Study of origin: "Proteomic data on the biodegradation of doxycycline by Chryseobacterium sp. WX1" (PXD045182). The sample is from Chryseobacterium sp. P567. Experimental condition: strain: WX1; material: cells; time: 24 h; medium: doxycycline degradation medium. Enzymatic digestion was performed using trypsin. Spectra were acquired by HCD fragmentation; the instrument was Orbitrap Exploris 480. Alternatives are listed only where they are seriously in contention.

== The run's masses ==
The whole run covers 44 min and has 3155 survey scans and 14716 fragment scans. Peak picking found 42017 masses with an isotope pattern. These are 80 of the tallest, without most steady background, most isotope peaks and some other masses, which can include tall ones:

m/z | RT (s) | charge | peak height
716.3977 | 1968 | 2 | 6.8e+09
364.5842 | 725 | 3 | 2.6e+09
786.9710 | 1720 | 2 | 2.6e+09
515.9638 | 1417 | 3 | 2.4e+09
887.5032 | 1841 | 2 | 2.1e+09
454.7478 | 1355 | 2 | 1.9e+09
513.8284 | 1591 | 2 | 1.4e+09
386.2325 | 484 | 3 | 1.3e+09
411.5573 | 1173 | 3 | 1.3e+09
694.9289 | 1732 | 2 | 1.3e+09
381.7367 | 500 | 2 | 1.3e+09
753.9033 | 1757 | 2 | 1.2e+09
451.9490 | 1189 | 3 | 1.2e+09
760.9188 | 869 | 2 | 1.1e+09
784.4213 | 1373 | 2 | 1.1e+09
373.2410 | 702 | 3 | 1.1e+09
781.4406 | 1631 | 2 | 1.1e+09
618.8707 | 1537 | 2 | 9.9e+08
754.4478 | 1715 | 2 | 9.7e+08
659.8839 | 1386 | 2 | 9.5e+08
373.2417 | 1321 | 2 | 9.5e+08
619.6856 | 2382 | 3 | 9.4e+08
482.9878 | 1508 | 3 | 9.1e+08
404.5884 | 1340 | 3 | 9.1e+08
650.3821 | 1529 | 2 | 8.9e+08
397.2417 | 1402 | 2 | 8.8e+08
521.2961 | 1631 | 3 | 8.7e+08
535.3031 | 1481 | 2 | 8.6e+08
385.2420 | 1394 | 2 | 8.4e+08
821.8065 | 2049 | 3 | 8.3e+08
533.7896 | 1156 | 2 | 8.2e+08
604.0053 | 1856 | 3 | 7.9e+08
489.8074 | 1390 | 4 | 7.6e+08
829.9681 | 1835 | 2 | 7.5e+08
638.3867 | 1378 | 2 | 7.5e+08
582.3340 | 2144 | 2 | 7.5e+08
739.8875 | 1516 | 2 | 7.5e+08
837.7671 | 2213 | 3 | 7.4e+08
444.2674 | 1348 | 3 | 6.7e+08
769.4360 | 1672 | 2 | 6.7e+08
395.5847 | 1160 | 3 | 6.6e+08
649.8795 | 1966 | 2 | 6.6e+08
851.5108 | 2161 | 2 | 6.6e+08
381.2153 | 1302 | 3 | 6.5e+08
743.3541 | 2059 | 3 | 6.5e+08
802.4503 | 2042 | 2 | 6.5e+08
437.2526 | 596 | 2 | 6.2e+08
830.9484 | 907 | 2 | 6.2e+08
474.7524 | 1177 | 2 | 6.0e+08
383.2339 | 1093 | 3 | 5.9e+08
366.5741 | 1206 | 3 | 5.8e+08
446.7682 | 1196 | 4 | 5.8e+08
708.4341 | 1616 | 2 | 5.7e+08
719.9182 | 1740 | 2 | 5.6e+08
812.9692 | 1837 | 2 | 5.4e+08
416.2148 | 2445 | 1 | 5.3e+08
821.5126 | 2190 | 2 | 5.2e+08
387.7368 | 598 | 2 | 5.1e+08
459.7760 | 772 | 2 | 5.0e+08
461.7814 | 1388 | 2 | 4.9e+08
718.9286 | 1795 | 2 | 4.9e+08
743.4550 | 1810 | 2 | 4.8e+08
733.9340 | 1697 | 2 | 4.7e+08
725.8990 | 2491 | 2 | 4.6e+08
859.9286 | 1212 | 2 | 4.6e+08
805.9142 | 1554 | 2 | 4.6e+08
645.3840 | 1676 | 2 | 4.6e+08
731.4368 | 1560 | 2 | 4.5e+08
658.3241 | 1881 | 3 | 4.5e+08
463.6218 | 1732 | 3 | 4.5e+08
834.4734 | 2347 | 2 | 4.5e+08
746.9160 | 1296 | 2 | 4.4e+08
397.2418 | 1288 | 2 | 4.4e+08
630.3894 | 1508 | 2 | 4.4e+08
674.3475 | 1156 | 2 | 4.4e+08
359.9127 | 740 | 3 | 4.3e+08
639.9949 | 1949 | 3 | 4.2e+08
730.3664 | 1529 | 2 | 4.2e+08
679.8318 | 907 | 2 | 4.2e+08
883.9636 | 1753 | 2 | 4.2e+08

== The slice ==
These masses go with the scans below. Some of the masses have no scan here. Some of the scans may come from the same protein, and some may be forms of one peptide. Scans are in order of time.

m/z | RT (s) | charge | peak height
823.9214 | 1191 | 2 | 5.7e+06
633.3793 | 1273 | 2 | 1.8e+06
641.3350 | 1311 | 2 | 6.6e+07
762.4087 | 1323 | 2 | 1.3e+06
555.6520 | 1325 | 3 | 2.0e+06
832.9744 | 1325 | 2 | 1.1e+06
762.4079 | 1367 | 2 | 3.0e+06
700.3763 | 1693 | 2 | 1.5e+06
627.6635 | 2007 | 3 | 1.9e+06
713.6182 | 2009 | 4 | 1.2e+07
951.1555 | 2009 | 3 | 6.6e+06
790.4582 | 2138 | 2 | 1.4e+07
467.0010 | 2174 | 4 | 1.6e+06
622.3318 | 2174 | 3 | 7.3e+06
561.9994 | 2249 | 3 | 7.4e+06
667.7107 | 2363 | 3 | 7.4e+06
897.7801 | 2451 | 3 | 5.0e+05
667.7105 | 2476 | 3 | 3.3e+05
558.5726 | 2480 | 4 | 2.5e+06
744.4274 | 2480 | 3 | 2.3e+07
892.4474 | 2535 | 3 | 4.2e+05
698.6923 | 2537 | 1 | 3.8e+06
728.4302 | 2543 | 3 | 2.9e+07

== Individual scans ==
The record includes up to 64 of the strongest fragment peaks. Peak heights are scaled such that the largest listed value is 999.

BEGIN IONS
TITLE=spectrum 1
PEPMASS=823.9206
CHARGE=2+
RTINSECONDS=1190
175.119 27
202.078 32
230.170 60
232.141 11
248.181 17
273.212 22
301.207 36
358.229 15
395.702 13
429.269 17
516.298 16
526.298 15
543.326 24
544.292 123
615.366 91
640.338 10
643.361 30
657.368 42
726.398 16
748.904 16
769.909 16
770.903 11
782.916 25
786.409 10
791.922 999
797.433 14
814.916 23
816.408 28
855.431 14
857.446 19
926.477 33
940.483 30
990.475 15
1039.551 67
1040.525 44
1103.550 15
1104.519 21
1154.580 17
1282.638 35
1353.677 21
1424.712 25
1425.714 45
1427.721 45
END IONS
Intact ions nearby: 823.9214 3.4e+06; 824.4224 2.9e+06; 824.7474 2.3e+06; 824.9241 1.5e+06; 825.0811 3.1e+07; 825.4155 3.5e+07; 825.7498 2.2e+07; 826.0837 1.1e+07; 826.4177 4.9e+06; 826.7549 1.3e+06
Sequence: (+229.16)-AGADVM(+15.99)AENPTLGR
Match confidence: 0.99
Other possibilities: none
Peak assignments: [(175.119, "y1"), (230.170, "whole tag"), (232.141, "y2"), (273.212, "a1"), (301.207, "b1"), (358.229, "b2"), (429.269, "b3"), (516.298, "a4"), (526.298, "y5-NH3"), (543.326, "y5"), (544.292, "b4"), (615.366, "a5"), (640.338, "y6-NH3"), (643.361, "b5"), (657.368, "y6"), (726.398, "b6-CH4SO"), (786.409, "y7"), (791.922, "precursor-CH4SO²⁺"), (797.433, "b7-CH4SO"), (814.916, "precursor-H2O²⁺"), (857.446, "y8"), (926.477, "b8-CH4SO"), (940.483, "y9-CH4SO"), (990.475, "b8"), (1039.551, "y10-CH4SO"), (1040.525, "b9-CH4SO"), (1103.550, "y10"), (1104.519, "b9"), (1154.580, "y11-CH4SO"), (1282.638, "y13-CH4SO")]

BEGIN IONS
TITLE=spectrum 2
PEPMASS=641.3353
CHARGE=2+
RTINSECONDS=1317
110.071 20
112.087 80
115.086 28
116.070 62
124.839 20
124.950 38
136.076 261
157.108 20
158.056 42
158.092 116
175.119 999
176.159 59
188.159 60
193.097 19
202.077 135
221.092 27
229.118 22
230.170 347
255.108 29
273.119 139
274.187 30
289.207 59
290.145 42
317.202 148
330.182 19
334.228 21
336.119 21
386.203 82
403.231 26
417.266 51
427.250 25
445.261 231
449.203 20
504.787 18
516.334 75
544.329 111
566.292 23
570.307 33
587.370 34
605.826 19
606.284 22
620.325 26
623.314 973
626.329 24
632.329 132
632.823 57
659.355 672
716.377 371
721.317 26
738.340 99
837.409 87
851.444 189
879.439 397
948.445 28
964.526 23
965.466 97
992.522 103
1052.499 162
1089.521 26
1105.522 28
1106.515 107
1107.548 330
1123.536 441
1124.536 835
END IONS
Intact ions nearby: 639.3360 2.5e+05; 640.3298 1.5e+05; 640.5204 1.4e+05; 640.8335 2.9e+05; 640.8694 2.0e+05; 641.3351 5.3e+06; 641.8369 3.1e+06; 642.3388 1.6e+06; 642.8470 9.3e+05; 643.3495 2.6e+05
Sequence: (+229.16)-SQVDGYLDR
Match confidence: 0.99
Other possibilities: none
Peak assignments: [(112.087, "imm R-NH3"), (136.076, "imm Y"), (157.108, "y1-H2O"), (158.092, "y1-NH3"), (175.119, "y1"), (193.097, "internal GY-CO"), (221.092, "internal GY"), (229.118, "internal LD"), (230.170, "whole tag"), (273.119, "y2-NH3"), (289.207, "a1"), (290.145, "y2"), (317.202, "b1"), (336.119, "internal DGY"), (386.203, "y3-NH3"), (403.231, "y3"), (417.266, "a2"), (427.250, "b2-H2O"), (445.261, "b2"), (449.203, "internal DGYL"), (516.334, "a3"), (544.329, "b3"), (566.292, "y4"), (606.284, "y5-NH3"), (623.314, "y5"), (632.329, "precursor-H2O²⁺"), (632.823, "precursor-NH3²⁺"), (659.355, "b4"), (716.377, "b5"), (721.317, "y6-NH3"), (738.340, "y6"), (837.409, "y7"), (851.444, "a6"), (879.439, "b6"), (948.445, "y8-NH3"), (964.526, "a7"), (965.466, "y8"), (992.522, "b7"), (1107.548, "b8")]

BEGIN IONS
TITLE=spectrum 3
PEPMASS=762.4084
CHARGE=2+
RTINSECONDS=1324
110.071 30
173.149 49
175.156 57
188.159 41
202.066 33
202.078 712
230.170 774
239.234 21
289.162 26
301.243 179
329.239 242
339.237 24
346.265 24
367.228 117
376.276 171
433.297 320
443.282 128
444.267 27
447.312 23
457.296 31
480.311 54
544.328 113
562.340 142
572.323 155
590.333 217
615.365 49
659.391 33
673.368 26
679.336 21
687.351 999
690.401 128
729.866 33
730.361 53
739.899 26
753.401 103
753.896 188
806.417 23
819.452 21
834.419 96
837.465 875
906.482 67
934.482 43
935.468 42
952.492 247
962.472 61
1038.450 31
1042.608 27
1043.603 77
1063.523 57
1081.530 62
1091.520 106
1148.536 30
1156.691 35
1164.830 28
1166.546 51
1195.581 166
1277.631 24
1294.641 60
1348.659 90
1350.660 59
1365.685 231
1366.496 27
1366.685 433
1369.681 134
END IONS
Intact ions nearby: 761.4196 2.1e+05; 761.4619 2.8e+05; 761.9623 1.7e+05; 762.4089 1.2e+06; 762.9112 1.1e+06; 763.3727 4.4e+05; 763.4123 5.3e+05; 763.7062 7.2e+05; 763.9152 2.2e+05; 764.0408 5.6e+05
Sequence: (+229.16)-VNEN(+0.98)FQEGK(+229.16)
Match confidence: 0.99
Other possibilities: none
Peak assignments: [(230.170, "whole tag"), (301.243, "a1"), (329.239, "b1"), (376.276, "y1"), (433.297, "y2"), (443.282, "b2"), (544.328, "a3"), (562.340, "y3"), (572.323, "b3"), (673.368, "y4-NH3"), (687.351, "b4"), (690.401, "y4"), (753.401, "precursor-H2O²⁺"), (753.896, "precursor-NH3²⁺"), (819.452, "y5-H2O"), (834.419, "b5"), (837.465, "y5"), (934.482, "y6-H2O"), (935.468, "y6-NH3"), (952.492, "y6"), (962.472, "b6"), (1063.523, "y7-H2O"), (1081.530, "y7"), (1091.520, "b7"), (1148.536, "b8"), (1195.581, "y8")]

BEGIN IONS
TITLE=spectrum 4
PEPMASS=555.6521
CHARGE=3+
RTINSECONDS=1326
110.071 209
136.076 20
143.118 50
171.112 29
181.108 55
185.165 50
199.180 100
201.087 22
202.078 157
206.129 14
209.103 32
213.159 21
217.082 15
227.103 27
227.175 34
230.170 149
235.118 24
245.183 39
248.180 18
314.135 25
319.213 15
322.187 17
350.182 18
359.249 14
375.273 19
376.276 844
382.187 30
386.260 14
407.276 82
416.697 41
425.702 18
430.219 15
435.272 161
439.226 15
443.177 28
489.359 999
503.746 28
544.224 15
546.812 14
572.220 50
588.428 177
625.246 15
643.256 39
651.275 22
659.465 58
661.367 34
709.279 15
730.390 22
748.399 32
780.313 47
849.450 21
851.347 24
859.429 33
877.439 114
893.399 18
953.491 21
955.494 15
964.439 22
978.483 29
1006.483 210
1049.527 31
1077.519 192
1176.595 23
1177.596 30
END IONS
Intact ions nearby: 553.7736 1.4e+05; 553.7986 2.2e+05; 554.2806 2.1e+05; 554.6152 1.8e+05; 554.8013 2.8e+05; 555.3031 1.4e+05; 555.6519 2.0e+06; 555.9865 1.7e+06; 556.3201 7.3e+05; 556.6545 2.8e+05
Sequence: LIAHPESEEAVLK(+229.16)
Match confidence: 0.99
Other possibilities: none
Peak assignments: [(110.071, "imm H"), (143.118, "internal AV-CO"), (171.112, "internal AV"), (181.108, "internal AH-CO"), (185.165, "internal VL-CO"), (199.180, "a2"), (201.087, "internal EA"), (209.103, "internal AH"), (213.159, "internal VL"), (217.082, "internal ES"), (227.103, "internal PE"), (227.175, "b2"), (230.170, "whole tag"), (235.118, "internal HP"), (245.183, "y2²⁺"), (314.135, "internal PES"), (322.187, "internal IAH"), (359.249, "y1-NH3"), (376.276, "y1"), (407.276, "a4"), (430.219, "b8-H2O²⁺"), (435.272, "b4"), (439.226, "b8²⁺"), (443.177, "internal PESE"), (489.359, "y2"), (503.746, "b9²⁺"), (572.220, "internal PESEE"), (588.428, "y3"), (643.256, "internal PESEEA"), (659.465, "y4"), (661.367, "b6"), (730.390, "b7-H2O"), (748.399, "b7"), (849.450, "a8"), (859.429, "b8-H2O"), (877.439, "b8"), (978.483, "a9"), (1006.483, "b9"), (1049.527, "a10"), (1077.519, "b10"), (1176.595, "b11"), (1177.596, "b11+i")]

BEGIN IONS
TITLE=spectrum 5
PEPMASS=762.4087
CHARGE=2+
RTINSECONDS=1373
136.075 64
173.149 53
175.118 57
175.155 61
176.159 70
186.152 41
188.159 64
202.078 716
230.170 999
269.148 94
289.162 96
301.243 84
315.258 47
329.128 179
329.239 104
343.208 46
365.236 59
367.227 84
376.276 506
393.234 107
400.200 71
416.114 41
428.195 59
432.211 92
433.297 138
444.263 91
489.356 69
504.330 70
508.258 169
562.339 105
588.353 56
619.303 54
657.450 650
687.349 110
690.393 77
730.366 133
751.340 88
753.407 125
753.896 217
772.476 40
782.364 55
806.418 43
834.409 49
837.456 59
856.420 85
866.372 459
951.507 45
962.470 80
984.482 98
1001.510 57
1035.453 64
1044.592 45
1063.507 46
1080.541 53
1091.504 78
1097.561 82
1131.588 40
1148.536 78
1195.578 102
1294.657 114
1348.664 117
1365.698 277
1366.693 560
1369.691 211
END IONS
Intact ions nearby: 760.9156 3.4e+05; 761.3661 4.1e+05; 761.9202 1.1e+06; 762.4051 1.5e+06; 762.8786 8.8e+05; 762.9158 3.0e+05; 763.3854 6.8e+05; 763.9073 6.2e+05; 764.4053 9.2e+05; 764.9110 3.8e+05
Same precursor as scan 3. A modification may sit on another residue here, which would move the fragments between the two sites. The peaks in common include scan 3's b7, b8, y1, y2, y3, y4, y5 and y8.
Sequence: (+229.16)-VN(+0.98)ENFQEGK(+229.16)
Match confidence: 0.99
Other possibilities: none
Peak assignments: [(230.170, "whole tag"), (301.243, "a1"), (329.239, "b1"), (376.276, "y1"), (433.297, "y2"), (444.263, "b2"), (562.339, "y3"), (687.349, "b4"), (690.393, "y4"), (753.407, "precursor-H2O²⁺"), (753.896, "precursor-NH3²⁺"), (806.418, "a5"), (834.409, "b5"), (837.456, "y5"), (951.507, "y6"), (962.470, "b6"), (1063.507, "y7-NH3"), (1080.541, "y7"), (1091.504, "b7"), (1148.536, "b8"), (1195.578, "y8")]

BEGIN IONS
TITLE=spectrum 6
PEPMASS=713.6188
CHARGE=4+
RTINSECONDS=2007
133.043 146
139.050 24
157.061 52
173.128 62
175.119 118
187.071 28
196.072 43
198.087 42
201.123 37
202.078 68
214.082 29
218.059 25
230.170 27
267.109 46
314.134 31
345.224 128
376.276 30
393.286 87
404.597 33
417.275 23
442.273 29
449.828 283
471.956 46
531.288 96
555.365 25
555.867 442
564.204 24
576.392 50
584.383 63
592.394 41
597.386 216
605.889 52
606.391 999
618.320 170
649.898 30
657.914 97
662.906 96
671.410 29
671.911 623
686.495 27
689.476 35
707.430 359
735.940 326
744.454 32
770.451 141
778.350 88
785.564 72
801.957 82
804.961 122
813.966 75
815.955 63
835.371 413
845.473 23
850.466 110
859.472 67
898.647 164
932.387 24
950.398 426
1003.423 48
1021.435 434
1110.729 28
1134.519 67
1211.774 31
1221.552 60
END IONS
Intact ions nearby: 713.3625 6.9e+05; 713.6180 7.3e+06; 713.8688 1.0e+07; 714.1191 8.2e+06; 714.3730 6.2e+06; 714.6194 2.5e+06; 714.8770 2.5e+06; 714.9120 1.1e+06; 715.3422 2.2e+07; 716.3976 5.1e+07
Sequence: (+229.16)-K(+229.16)VVLPDTMAGC(+57.02)SLADGC(+57.02)SGEGLR
Match confidence: 0.99
Other possibilities: none
Peak assignments: [(133.043, "imm C(cam)"), (173.128, "internal SL-CO"), (175.119, "y1"), (187.071, "internal AD"), (201.123, "internal SL"), (218.059, "internal GC(+57.02)"), (230.170, "whole tag"), (314.134, "internal PDT"), (345.224, "y3"), (393.286, "b3²⁺"), (449.828, "b4²⁺"), (531.288, "y5"), (555.867, "b6²⁺"), (597.386, "b7-H2O²⁺"), (606.391, "b7²⁺"), (618.320, "y6"), (662.906, "b8-H2O²⁺"), (671.911, "b8²⁺"), (686.495, "b2"), (707.430, "b9²⁺"), (735.940, "b10²⁺"), (778.350, "y7"), (785.564, "b3"), (815.955, "b11²⁺"), (835.371, "y8"), (850.466, "b12-H2O²⁺"), (859.472, "b12²⁺"), (898.647, "b4"), (932.387, "y9-H2O"), (950.398, "y9"), (1003.423, "y10-H2O"), (1021.435, "y10"), (1110.729, "b6"), (1134.519, "y11"), (1211.774, "b7"), (1221.552, "y12")]

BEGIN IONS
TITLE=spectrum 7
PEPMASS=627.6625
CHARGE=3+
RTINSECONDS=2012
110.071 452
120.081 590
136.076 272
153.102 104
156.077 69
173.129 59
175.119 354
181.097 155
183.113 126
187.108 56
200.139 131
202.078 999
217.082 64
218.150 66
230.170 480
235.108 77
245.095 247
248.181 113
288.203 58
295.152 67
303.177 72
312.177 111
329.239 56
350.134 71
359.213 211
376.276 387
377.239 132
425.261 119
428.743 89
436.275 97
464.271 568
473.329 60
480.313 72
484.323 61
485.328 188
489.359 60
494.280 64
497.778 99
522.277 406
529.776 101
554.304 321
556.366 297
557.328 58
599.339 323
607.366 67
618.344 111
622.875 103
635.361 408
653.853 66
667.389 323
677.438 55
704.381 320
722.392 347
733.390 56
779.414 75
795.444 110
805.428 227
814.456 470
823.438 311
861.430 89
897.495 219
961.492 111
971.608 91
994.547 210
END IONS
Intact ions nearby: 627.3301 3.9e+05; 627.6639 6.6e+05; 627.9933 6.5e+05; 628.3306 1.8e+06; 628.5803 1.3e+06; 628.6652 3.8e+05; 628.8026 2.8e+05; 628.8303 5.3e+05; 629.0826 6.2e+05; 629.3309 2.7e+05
Sequence: (+229.16)-EYISTPM(+15.99)FIEIHR
Match confidence: 0.99
Other possibilities: none
Peak assignments: [(110.071, "imm H"), (120.081, "imm F"), (136.076, "imm Y"), (175.119, "y1"), (230.170, "whole tag"), (245.095, "internal PM(+15.99)"), (295.152, "y2-NH3"), (312.177, "y2"), (359.213, "b1"), (425.261, "y3"), (494.280, "a2"), (497.778, "y8-CH4SO²⁺"), (522.277, "b2"), (529.776, "y8²⁺"), (554.304, "y4"), (607.366, "a3"), (635.361, "b3"), (667.389, "y5"), (704.381, "b4-H2O"), (722.392, "b4"), (795.444, "a5"), (805.428, "b5-H2O"), (814.456, "y6"), (823.438, "b5"), (897.495, "y7-CH4SO"), (961.492, "y7"), (994.547, "y8-CH4SO")]

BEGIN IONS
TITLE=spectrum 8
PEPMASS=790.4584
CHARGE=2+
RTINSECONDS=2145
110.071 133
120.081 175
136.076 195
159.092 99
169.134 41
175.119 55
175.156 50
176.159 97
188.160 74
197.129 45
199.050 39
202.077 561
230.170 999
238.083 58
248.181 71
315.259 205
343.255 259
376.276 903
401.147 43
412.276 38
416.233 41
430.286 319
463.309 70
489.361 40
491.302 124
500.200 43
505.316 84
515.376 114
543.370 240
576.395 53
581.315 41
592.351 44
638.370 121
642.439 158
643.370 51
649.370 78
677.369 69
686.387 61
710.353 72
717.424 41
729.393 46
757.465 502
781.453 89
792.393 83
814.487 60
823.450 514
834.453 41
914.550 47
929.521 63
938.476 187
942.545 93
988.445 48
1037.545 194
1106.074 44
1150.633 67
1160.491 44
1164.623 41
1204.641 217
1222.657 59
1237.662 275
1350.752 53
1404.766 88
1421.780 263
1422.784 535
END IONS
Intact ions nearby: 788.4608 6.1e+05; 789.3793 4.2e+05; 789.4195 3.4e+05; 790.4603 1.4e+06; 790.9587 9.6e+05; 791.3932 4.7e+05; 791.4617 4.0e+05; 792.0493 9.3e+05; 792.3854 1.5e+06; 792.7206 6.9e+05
Sequence: (+229.16)-LSIVDGQFDK(+229.16)
Match confidence: 0.99
Other possibilities: none
Peak assignments: [(120.081, "imm F"), (230.170, "whole tag"), (315.259, "a1"), (343.255, "b1"), (376.276, "y1"), (412.276, "b2-H2O"), (430.286, "b2"), (491.302, "y2"), (515.376, "a3"), (543.370, "b3"), (638.370, "y3"), (642.439, "b4"), (757.465, "b5"), (781.453, "precursor-H2O²⁺"), (814.487, "b6"), (823.450, "y5"), (914.550, "a7"), (938.476, "y6"), (942.545, "b7"), (1037.545, "y7"), (1150.633, "y8"), (1204.641, "b9"), (1237.662, "y9")]

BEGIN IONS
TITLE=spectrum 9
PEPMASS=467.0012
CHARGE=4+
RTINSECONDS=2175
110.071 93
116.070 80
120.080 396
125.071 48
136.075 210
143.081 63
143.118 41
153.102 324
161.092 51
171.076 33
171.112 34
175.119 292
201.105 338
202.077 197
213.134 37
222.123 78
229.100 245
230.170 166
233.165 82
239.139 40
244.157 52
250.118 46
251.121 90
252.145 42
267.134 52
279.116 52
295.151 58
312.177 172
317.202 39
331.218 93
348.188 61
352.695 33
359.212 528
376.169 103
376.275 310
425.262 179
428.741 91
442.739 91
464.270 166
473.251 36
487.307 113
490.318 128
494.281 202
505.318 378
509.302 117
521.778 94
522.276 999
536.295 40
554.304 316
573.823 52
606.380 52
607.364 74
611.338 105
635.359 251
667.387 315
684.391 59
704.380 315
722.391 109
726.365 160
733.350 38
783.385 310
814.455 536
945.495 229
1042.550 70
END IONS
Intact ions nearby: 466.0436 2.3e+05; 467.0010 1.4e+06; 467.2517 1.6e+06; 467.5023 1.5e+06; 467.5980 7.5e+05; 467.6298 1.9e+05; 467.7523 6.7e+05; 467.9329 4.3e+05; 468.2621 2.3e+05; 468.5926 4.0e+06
Relative to scan 7, this peptide measures about 15.99 Da lighter. The peaks in common include scan 7's b3, b4, y1, y2, y3, y4, y5 and y6. Moved by the same mass, divided by the ion's charge: that scan's y7 to 945.495, y8²⁺ to 521.778.
Sequence: (+229.16)-EYISTPMFIEIHR
Match confidence: 0.99
Other possibilities: none
Peak assignments: [(110.071, "imm H"), (120.080, "imm F"), (136.075, "imm Y"), (175.119, "y1"), (201.105, "internal PM-CO"), (213.134, "y3²⁺"), (229.100, "internal PM"), (230.170, "whole tag"), (251.121, "internal MF-CO"), (279.116, "internal MF"), (295.151, "y2-NH3"), (312.177, "y2"), (331.218, "a1"), (348.188, "y8³⁺"), (359.212, "b1"), (376.169, "internal PMF"), (425.262, "y3"), (473.251, "y7²⁺"), (494.281, "a2"), (521.778, "y8²⁺"), (522.276, "b2"), (536.295, "y4-H2O"), (554.304, "y4"), (607.364, "a3"), (635.359, "b3"), (667.387, "y5"), (704.380, "b4-H2O"), (722.391, "b4"), (814.455, "y6"), (945.495, "y7"), (1042.550, "y8")]

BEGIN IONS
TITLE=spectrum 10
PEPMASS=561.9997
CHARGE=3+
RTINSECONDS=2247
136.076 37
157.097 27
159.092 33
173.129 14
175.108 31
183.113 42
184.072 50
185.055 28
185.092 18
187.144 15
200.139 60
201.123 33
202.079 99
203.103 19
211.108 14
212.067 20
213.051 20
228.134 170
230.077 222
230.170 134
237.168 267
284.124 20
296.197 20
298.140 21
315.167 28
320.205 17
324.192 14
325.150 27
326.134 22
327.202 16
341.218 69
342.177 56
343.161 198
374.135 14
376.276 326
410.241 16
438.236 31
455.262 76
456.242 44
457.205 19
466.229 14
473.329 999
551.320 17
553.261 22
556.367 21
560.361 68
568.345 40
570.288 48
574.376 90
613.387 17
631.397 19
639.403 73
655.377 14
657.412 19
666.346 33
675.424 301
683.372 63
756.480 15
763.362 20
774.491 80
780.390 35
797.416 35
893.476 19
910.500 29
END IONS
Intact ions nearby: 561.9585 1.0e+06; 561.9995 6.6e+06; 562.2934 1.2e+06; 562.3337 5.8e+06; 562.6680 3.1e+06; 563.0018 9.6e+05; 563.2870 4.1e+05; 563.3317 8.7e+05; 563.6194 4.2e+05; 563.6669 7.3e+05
Sequence: NDILNLNIVTTPK(+229.16)
Match confidence: 0.99
Other possibilities: none
Peak assignments: [(173.129, "internal VT-CO"), (175.108, "internal TT-CO"), (183.113, "internal VT-H2O"), (185.092, "internal TT-H2O"), (200.139, "internal LN-CO"), (201.123, "internal VT"), (203.103, "internal TT"), (212.067, "b2-H2O"), (213.051, "b2-NH3"), (228.134, "internal LN"), (230.077, "b2"), (230.170, "whole tag"), (237.168, "y2²⁺"), (315.167, "a3"), (325.150, "b3-H2O"), (326.134, "b3-NH3"), (327.202, "internal NIV"), (341.218, "internal ILN"), (342.177, "internal NLN"), (343.161, "b3"), (376.276, "y1"), (438.236, "b4-H2O"), (455.262, "internal LNLN"), (456.242, "b4"), (473.329, "y2"), (553.261, "b5-NH3"), (556.367, "y3-H2O"), (570.288, "b5"), (574.376, "y3"), (655.377, "a6"), (657.412, "y4-H2O"), (666.346, "b6-NH3"), (675.424, "y4"), (683.372, "b6"), (756.480, "y5-H2O"), (774.491, "y5"), (780.390, "b7-NH3"), (797.416, "b7"), (893.476, "b8-NH3"), (910.500, "b8")]

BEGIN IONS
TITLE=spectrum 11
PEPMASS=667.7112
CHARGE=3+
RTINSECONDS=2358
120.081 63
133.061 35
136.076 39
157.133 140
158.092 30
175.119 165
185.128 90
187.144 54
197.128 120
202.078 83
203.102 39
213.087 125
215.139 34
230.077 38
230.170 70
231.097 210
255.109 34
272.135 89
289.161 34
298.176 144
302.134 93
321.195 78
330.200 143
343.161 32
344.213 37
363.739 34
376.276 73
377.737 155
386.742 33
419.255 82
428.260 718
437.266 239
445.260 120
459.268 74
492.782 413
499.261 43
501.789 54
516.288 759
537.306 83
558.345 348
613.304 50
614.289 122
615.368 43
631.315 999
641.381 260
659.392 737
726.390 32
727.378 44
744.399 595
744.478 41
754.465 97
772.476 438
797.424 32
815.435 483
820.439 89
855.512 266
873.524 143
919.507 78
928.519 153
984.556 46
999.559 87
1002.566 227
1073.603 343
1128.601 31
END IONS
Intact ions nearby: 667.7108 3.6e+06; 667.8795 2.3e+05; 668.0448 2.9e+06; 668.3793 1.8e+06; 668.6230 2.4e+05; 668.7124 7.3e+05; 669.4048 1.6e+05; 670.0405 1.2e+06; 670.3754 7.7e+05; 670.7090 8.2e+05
Sequence: (+229.16)-NTLTITEALAIN(+0.98)GGLNR
Match confidence: 0.99
Other possibilities: none
Peak assignments: [(157.133, "internal AL-CO"), (158.092, "y1-NH3"), (175.119, "y1"), (185.128, "internal AL"), (187.144, "internal TL-CO"), (197.128, "internal TL-H2O"), (203.102, "internal TE-CO"), (213.087, "internal TE-H2O"), (215.139, "internal TL"), (230.077, "internal N(+0.98)GG"), (230.170, "whole tag"), (231.097, "internal TE"), (272.135, "y2-NH3"), (289.161, "y2"), (302.134, "internal TEA"), (343.161, "internal IN(+0.98)GG"), (344.213, "b1"), (445.260, "b2"), (459.268, "y4"), (499.261, "y5-NH3"), (516.288, "y5"), (558.345, "b3"), (614.289, "y6-NH3"), (631.315, "y6"), (641.381, "b4-H2O"), (659.392, "b4"), (727.378, "y7-NH3"), (744.399, "y7"), (744.478, "a5"), (754.465, "b5-H2O"), (772.476, "b5"), (815.435, "y8"), (855.512, "b6-H2O"), (873.524, "b6"), (928.519, "y9"), (984.556, "b7-H2O"), (999.559, "y10"), (1002.566, "b7"), (1073.603, "b8"), (1128.601, "y11")]

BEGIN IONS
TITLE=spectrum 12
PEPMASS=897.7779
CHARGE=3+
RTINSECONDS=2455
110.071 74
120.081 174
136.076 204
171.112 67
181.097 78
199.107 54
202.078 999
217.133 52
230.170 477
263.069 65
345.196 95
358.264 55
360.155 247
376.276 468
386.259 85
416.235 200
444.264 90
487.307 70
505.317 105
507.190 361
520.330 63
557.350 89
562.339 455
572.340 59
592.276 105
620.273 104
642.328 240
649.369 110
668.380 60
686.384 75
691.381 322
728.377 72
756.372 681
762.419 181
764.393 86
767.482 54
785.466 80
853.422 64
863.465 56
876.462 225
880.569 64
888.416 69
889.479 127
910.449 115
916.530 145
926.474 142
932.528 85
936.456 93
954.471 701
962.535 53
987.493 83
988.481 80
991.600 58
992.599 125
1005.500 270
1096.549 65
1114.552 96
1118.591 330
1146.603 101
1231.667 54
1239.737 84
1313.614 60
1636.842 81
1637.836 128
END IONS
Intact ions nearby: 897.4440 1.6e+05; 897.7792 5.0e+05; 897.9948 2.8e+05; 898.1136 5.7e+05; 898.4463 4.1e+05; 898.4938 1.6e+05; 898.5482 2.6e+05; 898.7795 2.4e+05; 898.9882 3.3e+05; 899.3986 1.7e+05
Sequence: (+229.16)-DAPENPTPFDM(+15.99)IIENAEGEK(+229.16)
Match confidence: 0.99
Other possibilities: none
Peak assignments: [(120.081, "imm F"), (171.112, "internal PT-CO"), (181.097, "internal PT-H2O"), (199.107, "internal PT"), (230.170, "whole tag"), (263.069, "internal DM(+15.99)"), (345.196, "b1"), (358.264, "y1-H2O"), (360.155, "internal PFD"), (376.276, "y1"), (416.235, "b2"), (487.307, "y2-H2O"), (505.317, "y2"), (507.190, "internal PFDM(+15.99)"), (562.339, "y3"), (620.273, "internal PFDM(+15.99)I"), (642.328, "b4"), (691.381, "y4"), (728.377, "a5"), (756.372, "b5"), (762.419, "y5"), (853.422, "b6"), (876.462, "y6"), (926.474, "a7"), (936.456, "b7-H2O"), (954.471, "b7"), (987.493, "y7-H2O"), (988.481, "y7-NH3"), (1005.500, "y7"), (1118.591, "y8"), (1231.667, "y9"), (1313.614, "b10")]

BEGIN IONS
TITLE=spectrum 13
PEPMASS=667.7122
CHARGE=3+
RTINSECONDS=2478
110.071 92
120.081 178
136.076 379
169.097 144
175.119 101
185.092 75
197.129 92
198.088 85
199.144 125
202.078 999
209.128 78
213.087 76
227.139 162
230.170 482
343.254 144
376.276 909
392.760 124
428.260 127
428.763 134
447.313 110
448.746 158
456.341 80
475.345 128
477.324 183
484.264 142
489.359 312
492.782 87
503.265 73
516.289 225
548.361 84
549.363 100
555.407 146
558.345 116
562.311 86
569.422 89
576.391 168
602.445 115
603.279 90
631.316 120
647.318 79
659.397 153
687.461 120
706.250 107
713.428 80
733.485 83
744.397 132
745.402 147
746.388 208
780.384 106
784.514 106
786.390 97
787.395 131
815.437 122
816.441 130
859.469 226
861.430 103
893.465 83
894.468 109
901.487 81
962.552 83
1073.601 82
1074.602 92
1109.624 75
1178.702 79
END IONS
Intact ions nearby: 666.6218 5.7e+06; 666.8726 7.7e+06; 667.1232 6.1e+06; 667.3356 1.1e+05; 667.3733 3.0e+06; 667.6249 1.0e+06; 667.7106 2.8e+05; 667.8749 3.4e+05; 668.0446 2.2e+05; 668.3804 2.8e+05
Same precursor as scan 11, but 2 min later. The peaks in common include scan 11's b3, b4, b8, y1, y5, y6, y7 and y8.
Sequence: (+229.16)-NTLTITEALAIN(+0.98)GGLNR
Match confidence: 0.85
Other possibilities: none
Peak assignments: [(175.119, "y1"), (230.170, "whole tag"), (516.289, "y5"), (558.345, "b3"), (631.316, "y6"), (659.397, "b4"), (744.397, "y7"), (815.437, "y8"), (1073.601, "b8"), (1074.602, "b8+i")]

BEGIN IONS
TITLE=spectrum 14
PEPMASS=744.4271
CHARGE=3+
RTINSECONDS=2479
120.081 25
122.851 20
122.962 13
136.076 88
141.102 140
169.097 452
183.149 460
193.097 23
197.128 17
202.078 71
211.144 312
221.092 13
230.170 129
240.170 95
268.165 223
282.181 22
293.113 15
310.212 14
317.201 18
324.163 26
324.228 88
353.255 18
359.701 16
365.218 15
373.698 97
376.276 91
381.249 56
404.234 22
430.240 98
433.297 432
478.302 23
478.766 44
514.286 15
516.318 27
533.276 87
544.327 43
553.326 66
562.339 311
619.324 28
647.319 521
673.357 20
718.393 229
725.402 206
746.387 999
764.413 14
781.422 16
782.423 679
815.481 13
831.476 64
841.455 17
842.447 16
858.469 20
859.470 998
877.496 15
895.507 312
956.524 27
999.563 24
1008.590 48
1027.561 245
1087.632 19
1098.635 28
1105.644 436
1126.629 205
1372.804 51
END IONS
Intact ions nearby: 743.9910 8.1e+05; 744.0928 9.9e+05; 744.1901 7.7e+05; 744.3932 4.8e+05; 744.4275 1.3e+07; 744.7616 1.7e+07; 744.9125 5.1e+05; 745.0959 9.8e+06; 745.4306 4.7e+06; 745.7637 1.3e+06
Sequence: (+229.16)-SSENVIPAVPILGYEGK(+229.16)
Match confidence: 0.99
Other possibilities: none
Peak assignments: [(136.076, "imm Y"), (141.102, "internal PA-CO"), (169.097, "internal PA"), (183.149, "internal IP-CO"), (193.097, "internal GY-CO"), (197.128, "internal VP"), (211.144, "internal IP"), (221.092, "internal GY"), (230.170, "whole tag"), (268.165, "internal PAV"), (282.181, "internal IPA"), (293.113, "internal YE"), (310.212, "internal VIP"), (317.201, "b1"), (324.228, "internal PIL"), (365.218, "internal PAVP"), (376.276, "y1"), (381.249, "internal VIPA"), (404.234, "b2"), (433.297, "y2"), (478.302, "internal PAVPI"), (533.276, "b3"), (544.327, "y3-H2O"), (553.326, "y8²⁺"), (562.339, "y3"), (619.324, "a4"), (647.319, "b4"), (673.357, "internal PILGYE"), (718.393, "a5"), (725.402, "y4"), (746.387, "b5"), (764.413, "y5-H2O"), (782.423, "y5"), (831.476, "a6"), (841.455, "b6-H2O"), (842.447, "b6-NH3"), (859.470, "b6"), (877.496, "y6-H2O"), (895.507, "y6"), (956.524, "b7"), (999.563, "a8"), (1008.590, "y7"), (1027.561, "b8"), (1087.632, "y8-H2O"), (1098.635, "a9"), (1105.644, "y8"), (1126.629, "b9"), (1372.804, "y11")]

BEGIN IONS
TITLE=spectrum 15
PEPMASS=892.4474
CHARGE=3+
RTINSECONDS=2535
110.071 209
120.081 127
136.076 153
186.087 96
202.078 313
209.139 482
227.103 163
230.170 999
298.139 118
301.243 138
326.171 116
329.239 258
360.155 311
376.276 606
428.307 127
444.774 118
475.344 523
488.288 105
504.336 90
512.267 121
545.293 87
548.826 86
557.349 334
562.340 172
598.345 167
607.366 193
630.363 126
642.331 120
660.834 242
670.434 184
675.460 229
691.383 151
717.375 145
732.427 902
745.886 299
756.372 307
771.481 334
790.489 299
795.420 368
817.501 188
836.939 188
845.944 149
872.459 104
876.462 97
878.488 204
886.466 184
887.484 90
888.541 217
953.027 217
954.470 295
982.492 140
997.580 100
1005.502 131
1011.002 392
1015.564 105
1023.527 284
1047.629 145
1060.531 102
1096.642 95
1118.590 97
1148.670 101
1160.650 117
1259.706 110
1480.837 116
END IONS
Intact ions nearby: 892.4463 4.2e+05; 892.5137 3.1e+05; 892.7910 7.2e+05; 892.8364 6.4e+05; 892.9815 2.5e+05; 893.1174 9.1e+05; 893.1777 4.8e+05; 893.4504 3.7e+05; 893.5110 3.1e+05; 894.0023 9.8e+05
Relative to scan 12, the neutral mass is about 15.99 Da lighter. Shared peaks include scan 12's b5, b7, y1, y3, y4, y6, y7 and y8.
Sequence: (+229.16)-DAPENPTPFDMIIENAEGEK(+229.16)
Match confidence: 0.90
Other possibilities: none
Peak assignments: [(120.081, "imm F"), (230.170, "whole tag"), (376.276, "y1"), (488.288, "y2-NH3"), (562.340, "y3"), (642.331, "b4"), (691.383, "y4"), (756.372, "b5"), (876.462, "y6"), (954.470, "b7"), (1005.502, "y7"), (1118.590, "y8")]

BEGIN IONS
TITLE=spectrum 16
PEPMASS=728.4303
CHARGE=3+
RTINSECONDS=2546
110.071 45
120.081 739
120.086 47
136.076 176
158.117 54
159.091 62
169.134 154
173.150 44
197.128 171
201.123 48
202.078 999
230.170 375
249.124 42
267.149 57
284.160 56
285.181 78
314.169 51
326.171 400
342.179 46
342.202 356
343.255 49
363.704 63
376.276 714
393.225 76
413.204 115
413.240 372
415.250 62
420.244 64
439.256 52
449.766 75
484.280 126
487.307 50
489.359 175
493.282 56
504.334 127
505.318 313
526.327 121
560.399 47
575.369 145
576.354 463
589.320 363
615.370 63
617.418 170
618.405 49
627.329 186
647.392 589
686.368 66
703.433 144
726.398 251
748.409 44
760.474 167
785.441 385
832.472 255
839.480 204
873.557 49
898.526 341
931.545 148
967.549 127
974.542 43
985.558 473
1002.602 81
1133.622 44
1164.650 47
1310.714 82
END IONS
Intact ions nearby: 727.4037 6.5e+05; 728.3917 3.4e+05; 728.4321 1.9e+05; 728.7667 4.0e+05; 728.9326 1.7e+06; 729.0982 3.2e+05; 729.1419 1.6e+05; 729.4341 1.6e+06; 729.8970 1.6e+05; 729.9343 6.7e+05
Sequence: (+229.16)-MIDPVLSPVELLAAEK(+229.16)
Match confidence: 0.99
Other possibilities: none
Peak assignments: [(230.170, "whole tag"), (284.160, "internal SPV"), (326.171, "internal IDP"), (342.202, "internal VEL"), (376.276, "y1"), (413.204, "internal SPVE"), (439.256, "internal PVEL"), (487.307, "y2-H2O"), (505.318, "y2"), (576.354, "y3"), (589.320, "b3"), (647.392, "y4"), (686.368, "b4"), (760.474, "y5"), (785.441, "b5"), (873.557, "y6"), (898.526, "b6"), (967.549, "b7-H2O"), (985.558, "b7"), (1002.602, "y7"), (1310.714, "b10")]

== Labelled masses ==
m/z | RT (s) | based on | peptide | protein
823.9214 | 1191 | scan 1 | (+229.16)-AGADVM(+15.99)AENPTLGR | hutU
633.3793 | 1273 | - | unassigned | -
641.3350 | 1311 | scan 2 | (+229.16)-SQVDGYLDR | Efflux RND transporter periplasmic adaptor subunit (A0A411DK79)
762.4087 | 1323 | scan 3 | (+229.16)-VNEN(+0.98)FQEGK(+229.16) | Gliding motility protein (A0A411DNX1)
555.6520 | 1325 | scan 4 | LIAHPESEEAVLK(+229.16) | nadA
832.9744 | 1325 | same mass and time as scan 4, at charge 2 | LIAHPESEEAVLK(+229.16) | nadA
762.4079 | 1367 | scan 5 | (+229.16)-VN(+0.98)ENFQEGK(+229.16) | Gliding motility protein (A0A411DNX1)
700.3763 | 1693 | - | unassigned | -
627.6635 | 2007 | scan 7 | (+229.16)-EYISTPM(+15.99)FIEIHR | Gfo/Idh/MocA family oxidoreductase (A0A411DMG7)
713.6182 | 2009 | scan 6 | (+229.16)-K(+229.16)VVLPDTMAGC(+57.02)SLADGC(+57.02)SGEGLR | nadA
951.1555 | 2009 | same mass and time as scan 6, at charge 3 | (+229.16)-K(+229.16)VVLPDTMAGC(+57.02)SLADGC(+57.02)SGEGLR | nadA
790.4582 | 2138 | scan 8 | (+229.16)-LSIVDGQFDK(+229.16) | Efflux RND transporter periplasmic adaptor subunit (A0A411DK79)
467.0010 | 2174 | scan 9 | (+229.16)-EYISTPMFIEIHR | Gfo/Idh/MocA family oxidoreductase (A0A411DMG7)
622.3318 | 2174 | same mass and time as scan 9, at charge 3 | (+229.16)-EYISTPMFIEIHR | Gfo/Idh/MocA family oxidoreductase (A0A411DMG7)
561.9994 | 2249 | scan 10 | NDILNLNIVTTPK(+229.16) | Gliding motility protein (A0A411DNX1)
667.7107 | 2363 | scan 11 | (+229.16)-NTLTITEALAIN(+0.98)GGLNR | Gliding motility protein (A0A411DNX1)
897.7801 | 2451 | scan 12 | (+229.16)-DAPENPTPFDM(+15.99)IIENAEGEK(+229.16) | Gfo/Idh/MocA family oxidoreductase (A0A411DMG7)
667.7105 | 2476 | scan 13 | (+229.16)-NTLTITEALAIN(+0.98)GGLNR | Gliding motility protein (A0A411DNX1)
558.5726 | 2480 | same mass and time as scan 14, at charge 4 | (+229.16)-SSENVIPAVPILGYEGK(+229.16) | TolC family protein (A0A411DII2)
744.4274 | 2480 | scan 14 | (+229.16)-SSENVIPAVPILGYEGK(+229.16) | TolC family protein (A0A411DII2)
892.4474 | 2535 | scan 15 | (+229.16)-DAPENPTPFDMIIENAEGEK(+229.16) | Gfo/Idh/MocA family oxidoreductase (A0A411DMG7)
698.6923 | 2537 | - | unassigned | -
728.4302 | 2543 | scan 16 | (+229.16)-MIDPVLSPVELLAAEK(+229.16) | TolC family protein (A0A411DII2)

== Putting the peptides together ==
- Scans 2 and 8: 2 peptides of Efflux RND transporter periplasmic adaptor subunit (EU348_06045, A0A411DK79, Chryseobacterium indologenes). These scans cover residues 68-76 and 259-268 of its 386 residues.
- Scans 3, 5, 10, 11 and 13: 3 peptides of Gliding motility protein (EU348_12760, A0A411DNX1, Chryseobacterium indologenes). These scans cover residues 54-66, 157-165 and 197-213 of its 296 residues.
- Scans 4 and 6: 2 peptides of Quinolinate synthase (nadA, A0A3G5Z0E3, Chryseobacterium indologenes). These scans cover residues 102-124 and 221-233 of its 339 residues.
- Scans 7, 9, 12 and 15: 2 peptides of Gfo/Idh/MocA family oxidoreductase (EU348_10305, A0A411DMG7, Chryseobacterium indologenes). These scans cover residues 131-143 and 246-265 of its 320 residues.
- Scans 14 and 16: 2 peptides of TolC family protein (EU348_02915, A0A411DII2, Chryseobacterium indologenes). These scans cover residues 241-256 and 307-323 of its 472 residues.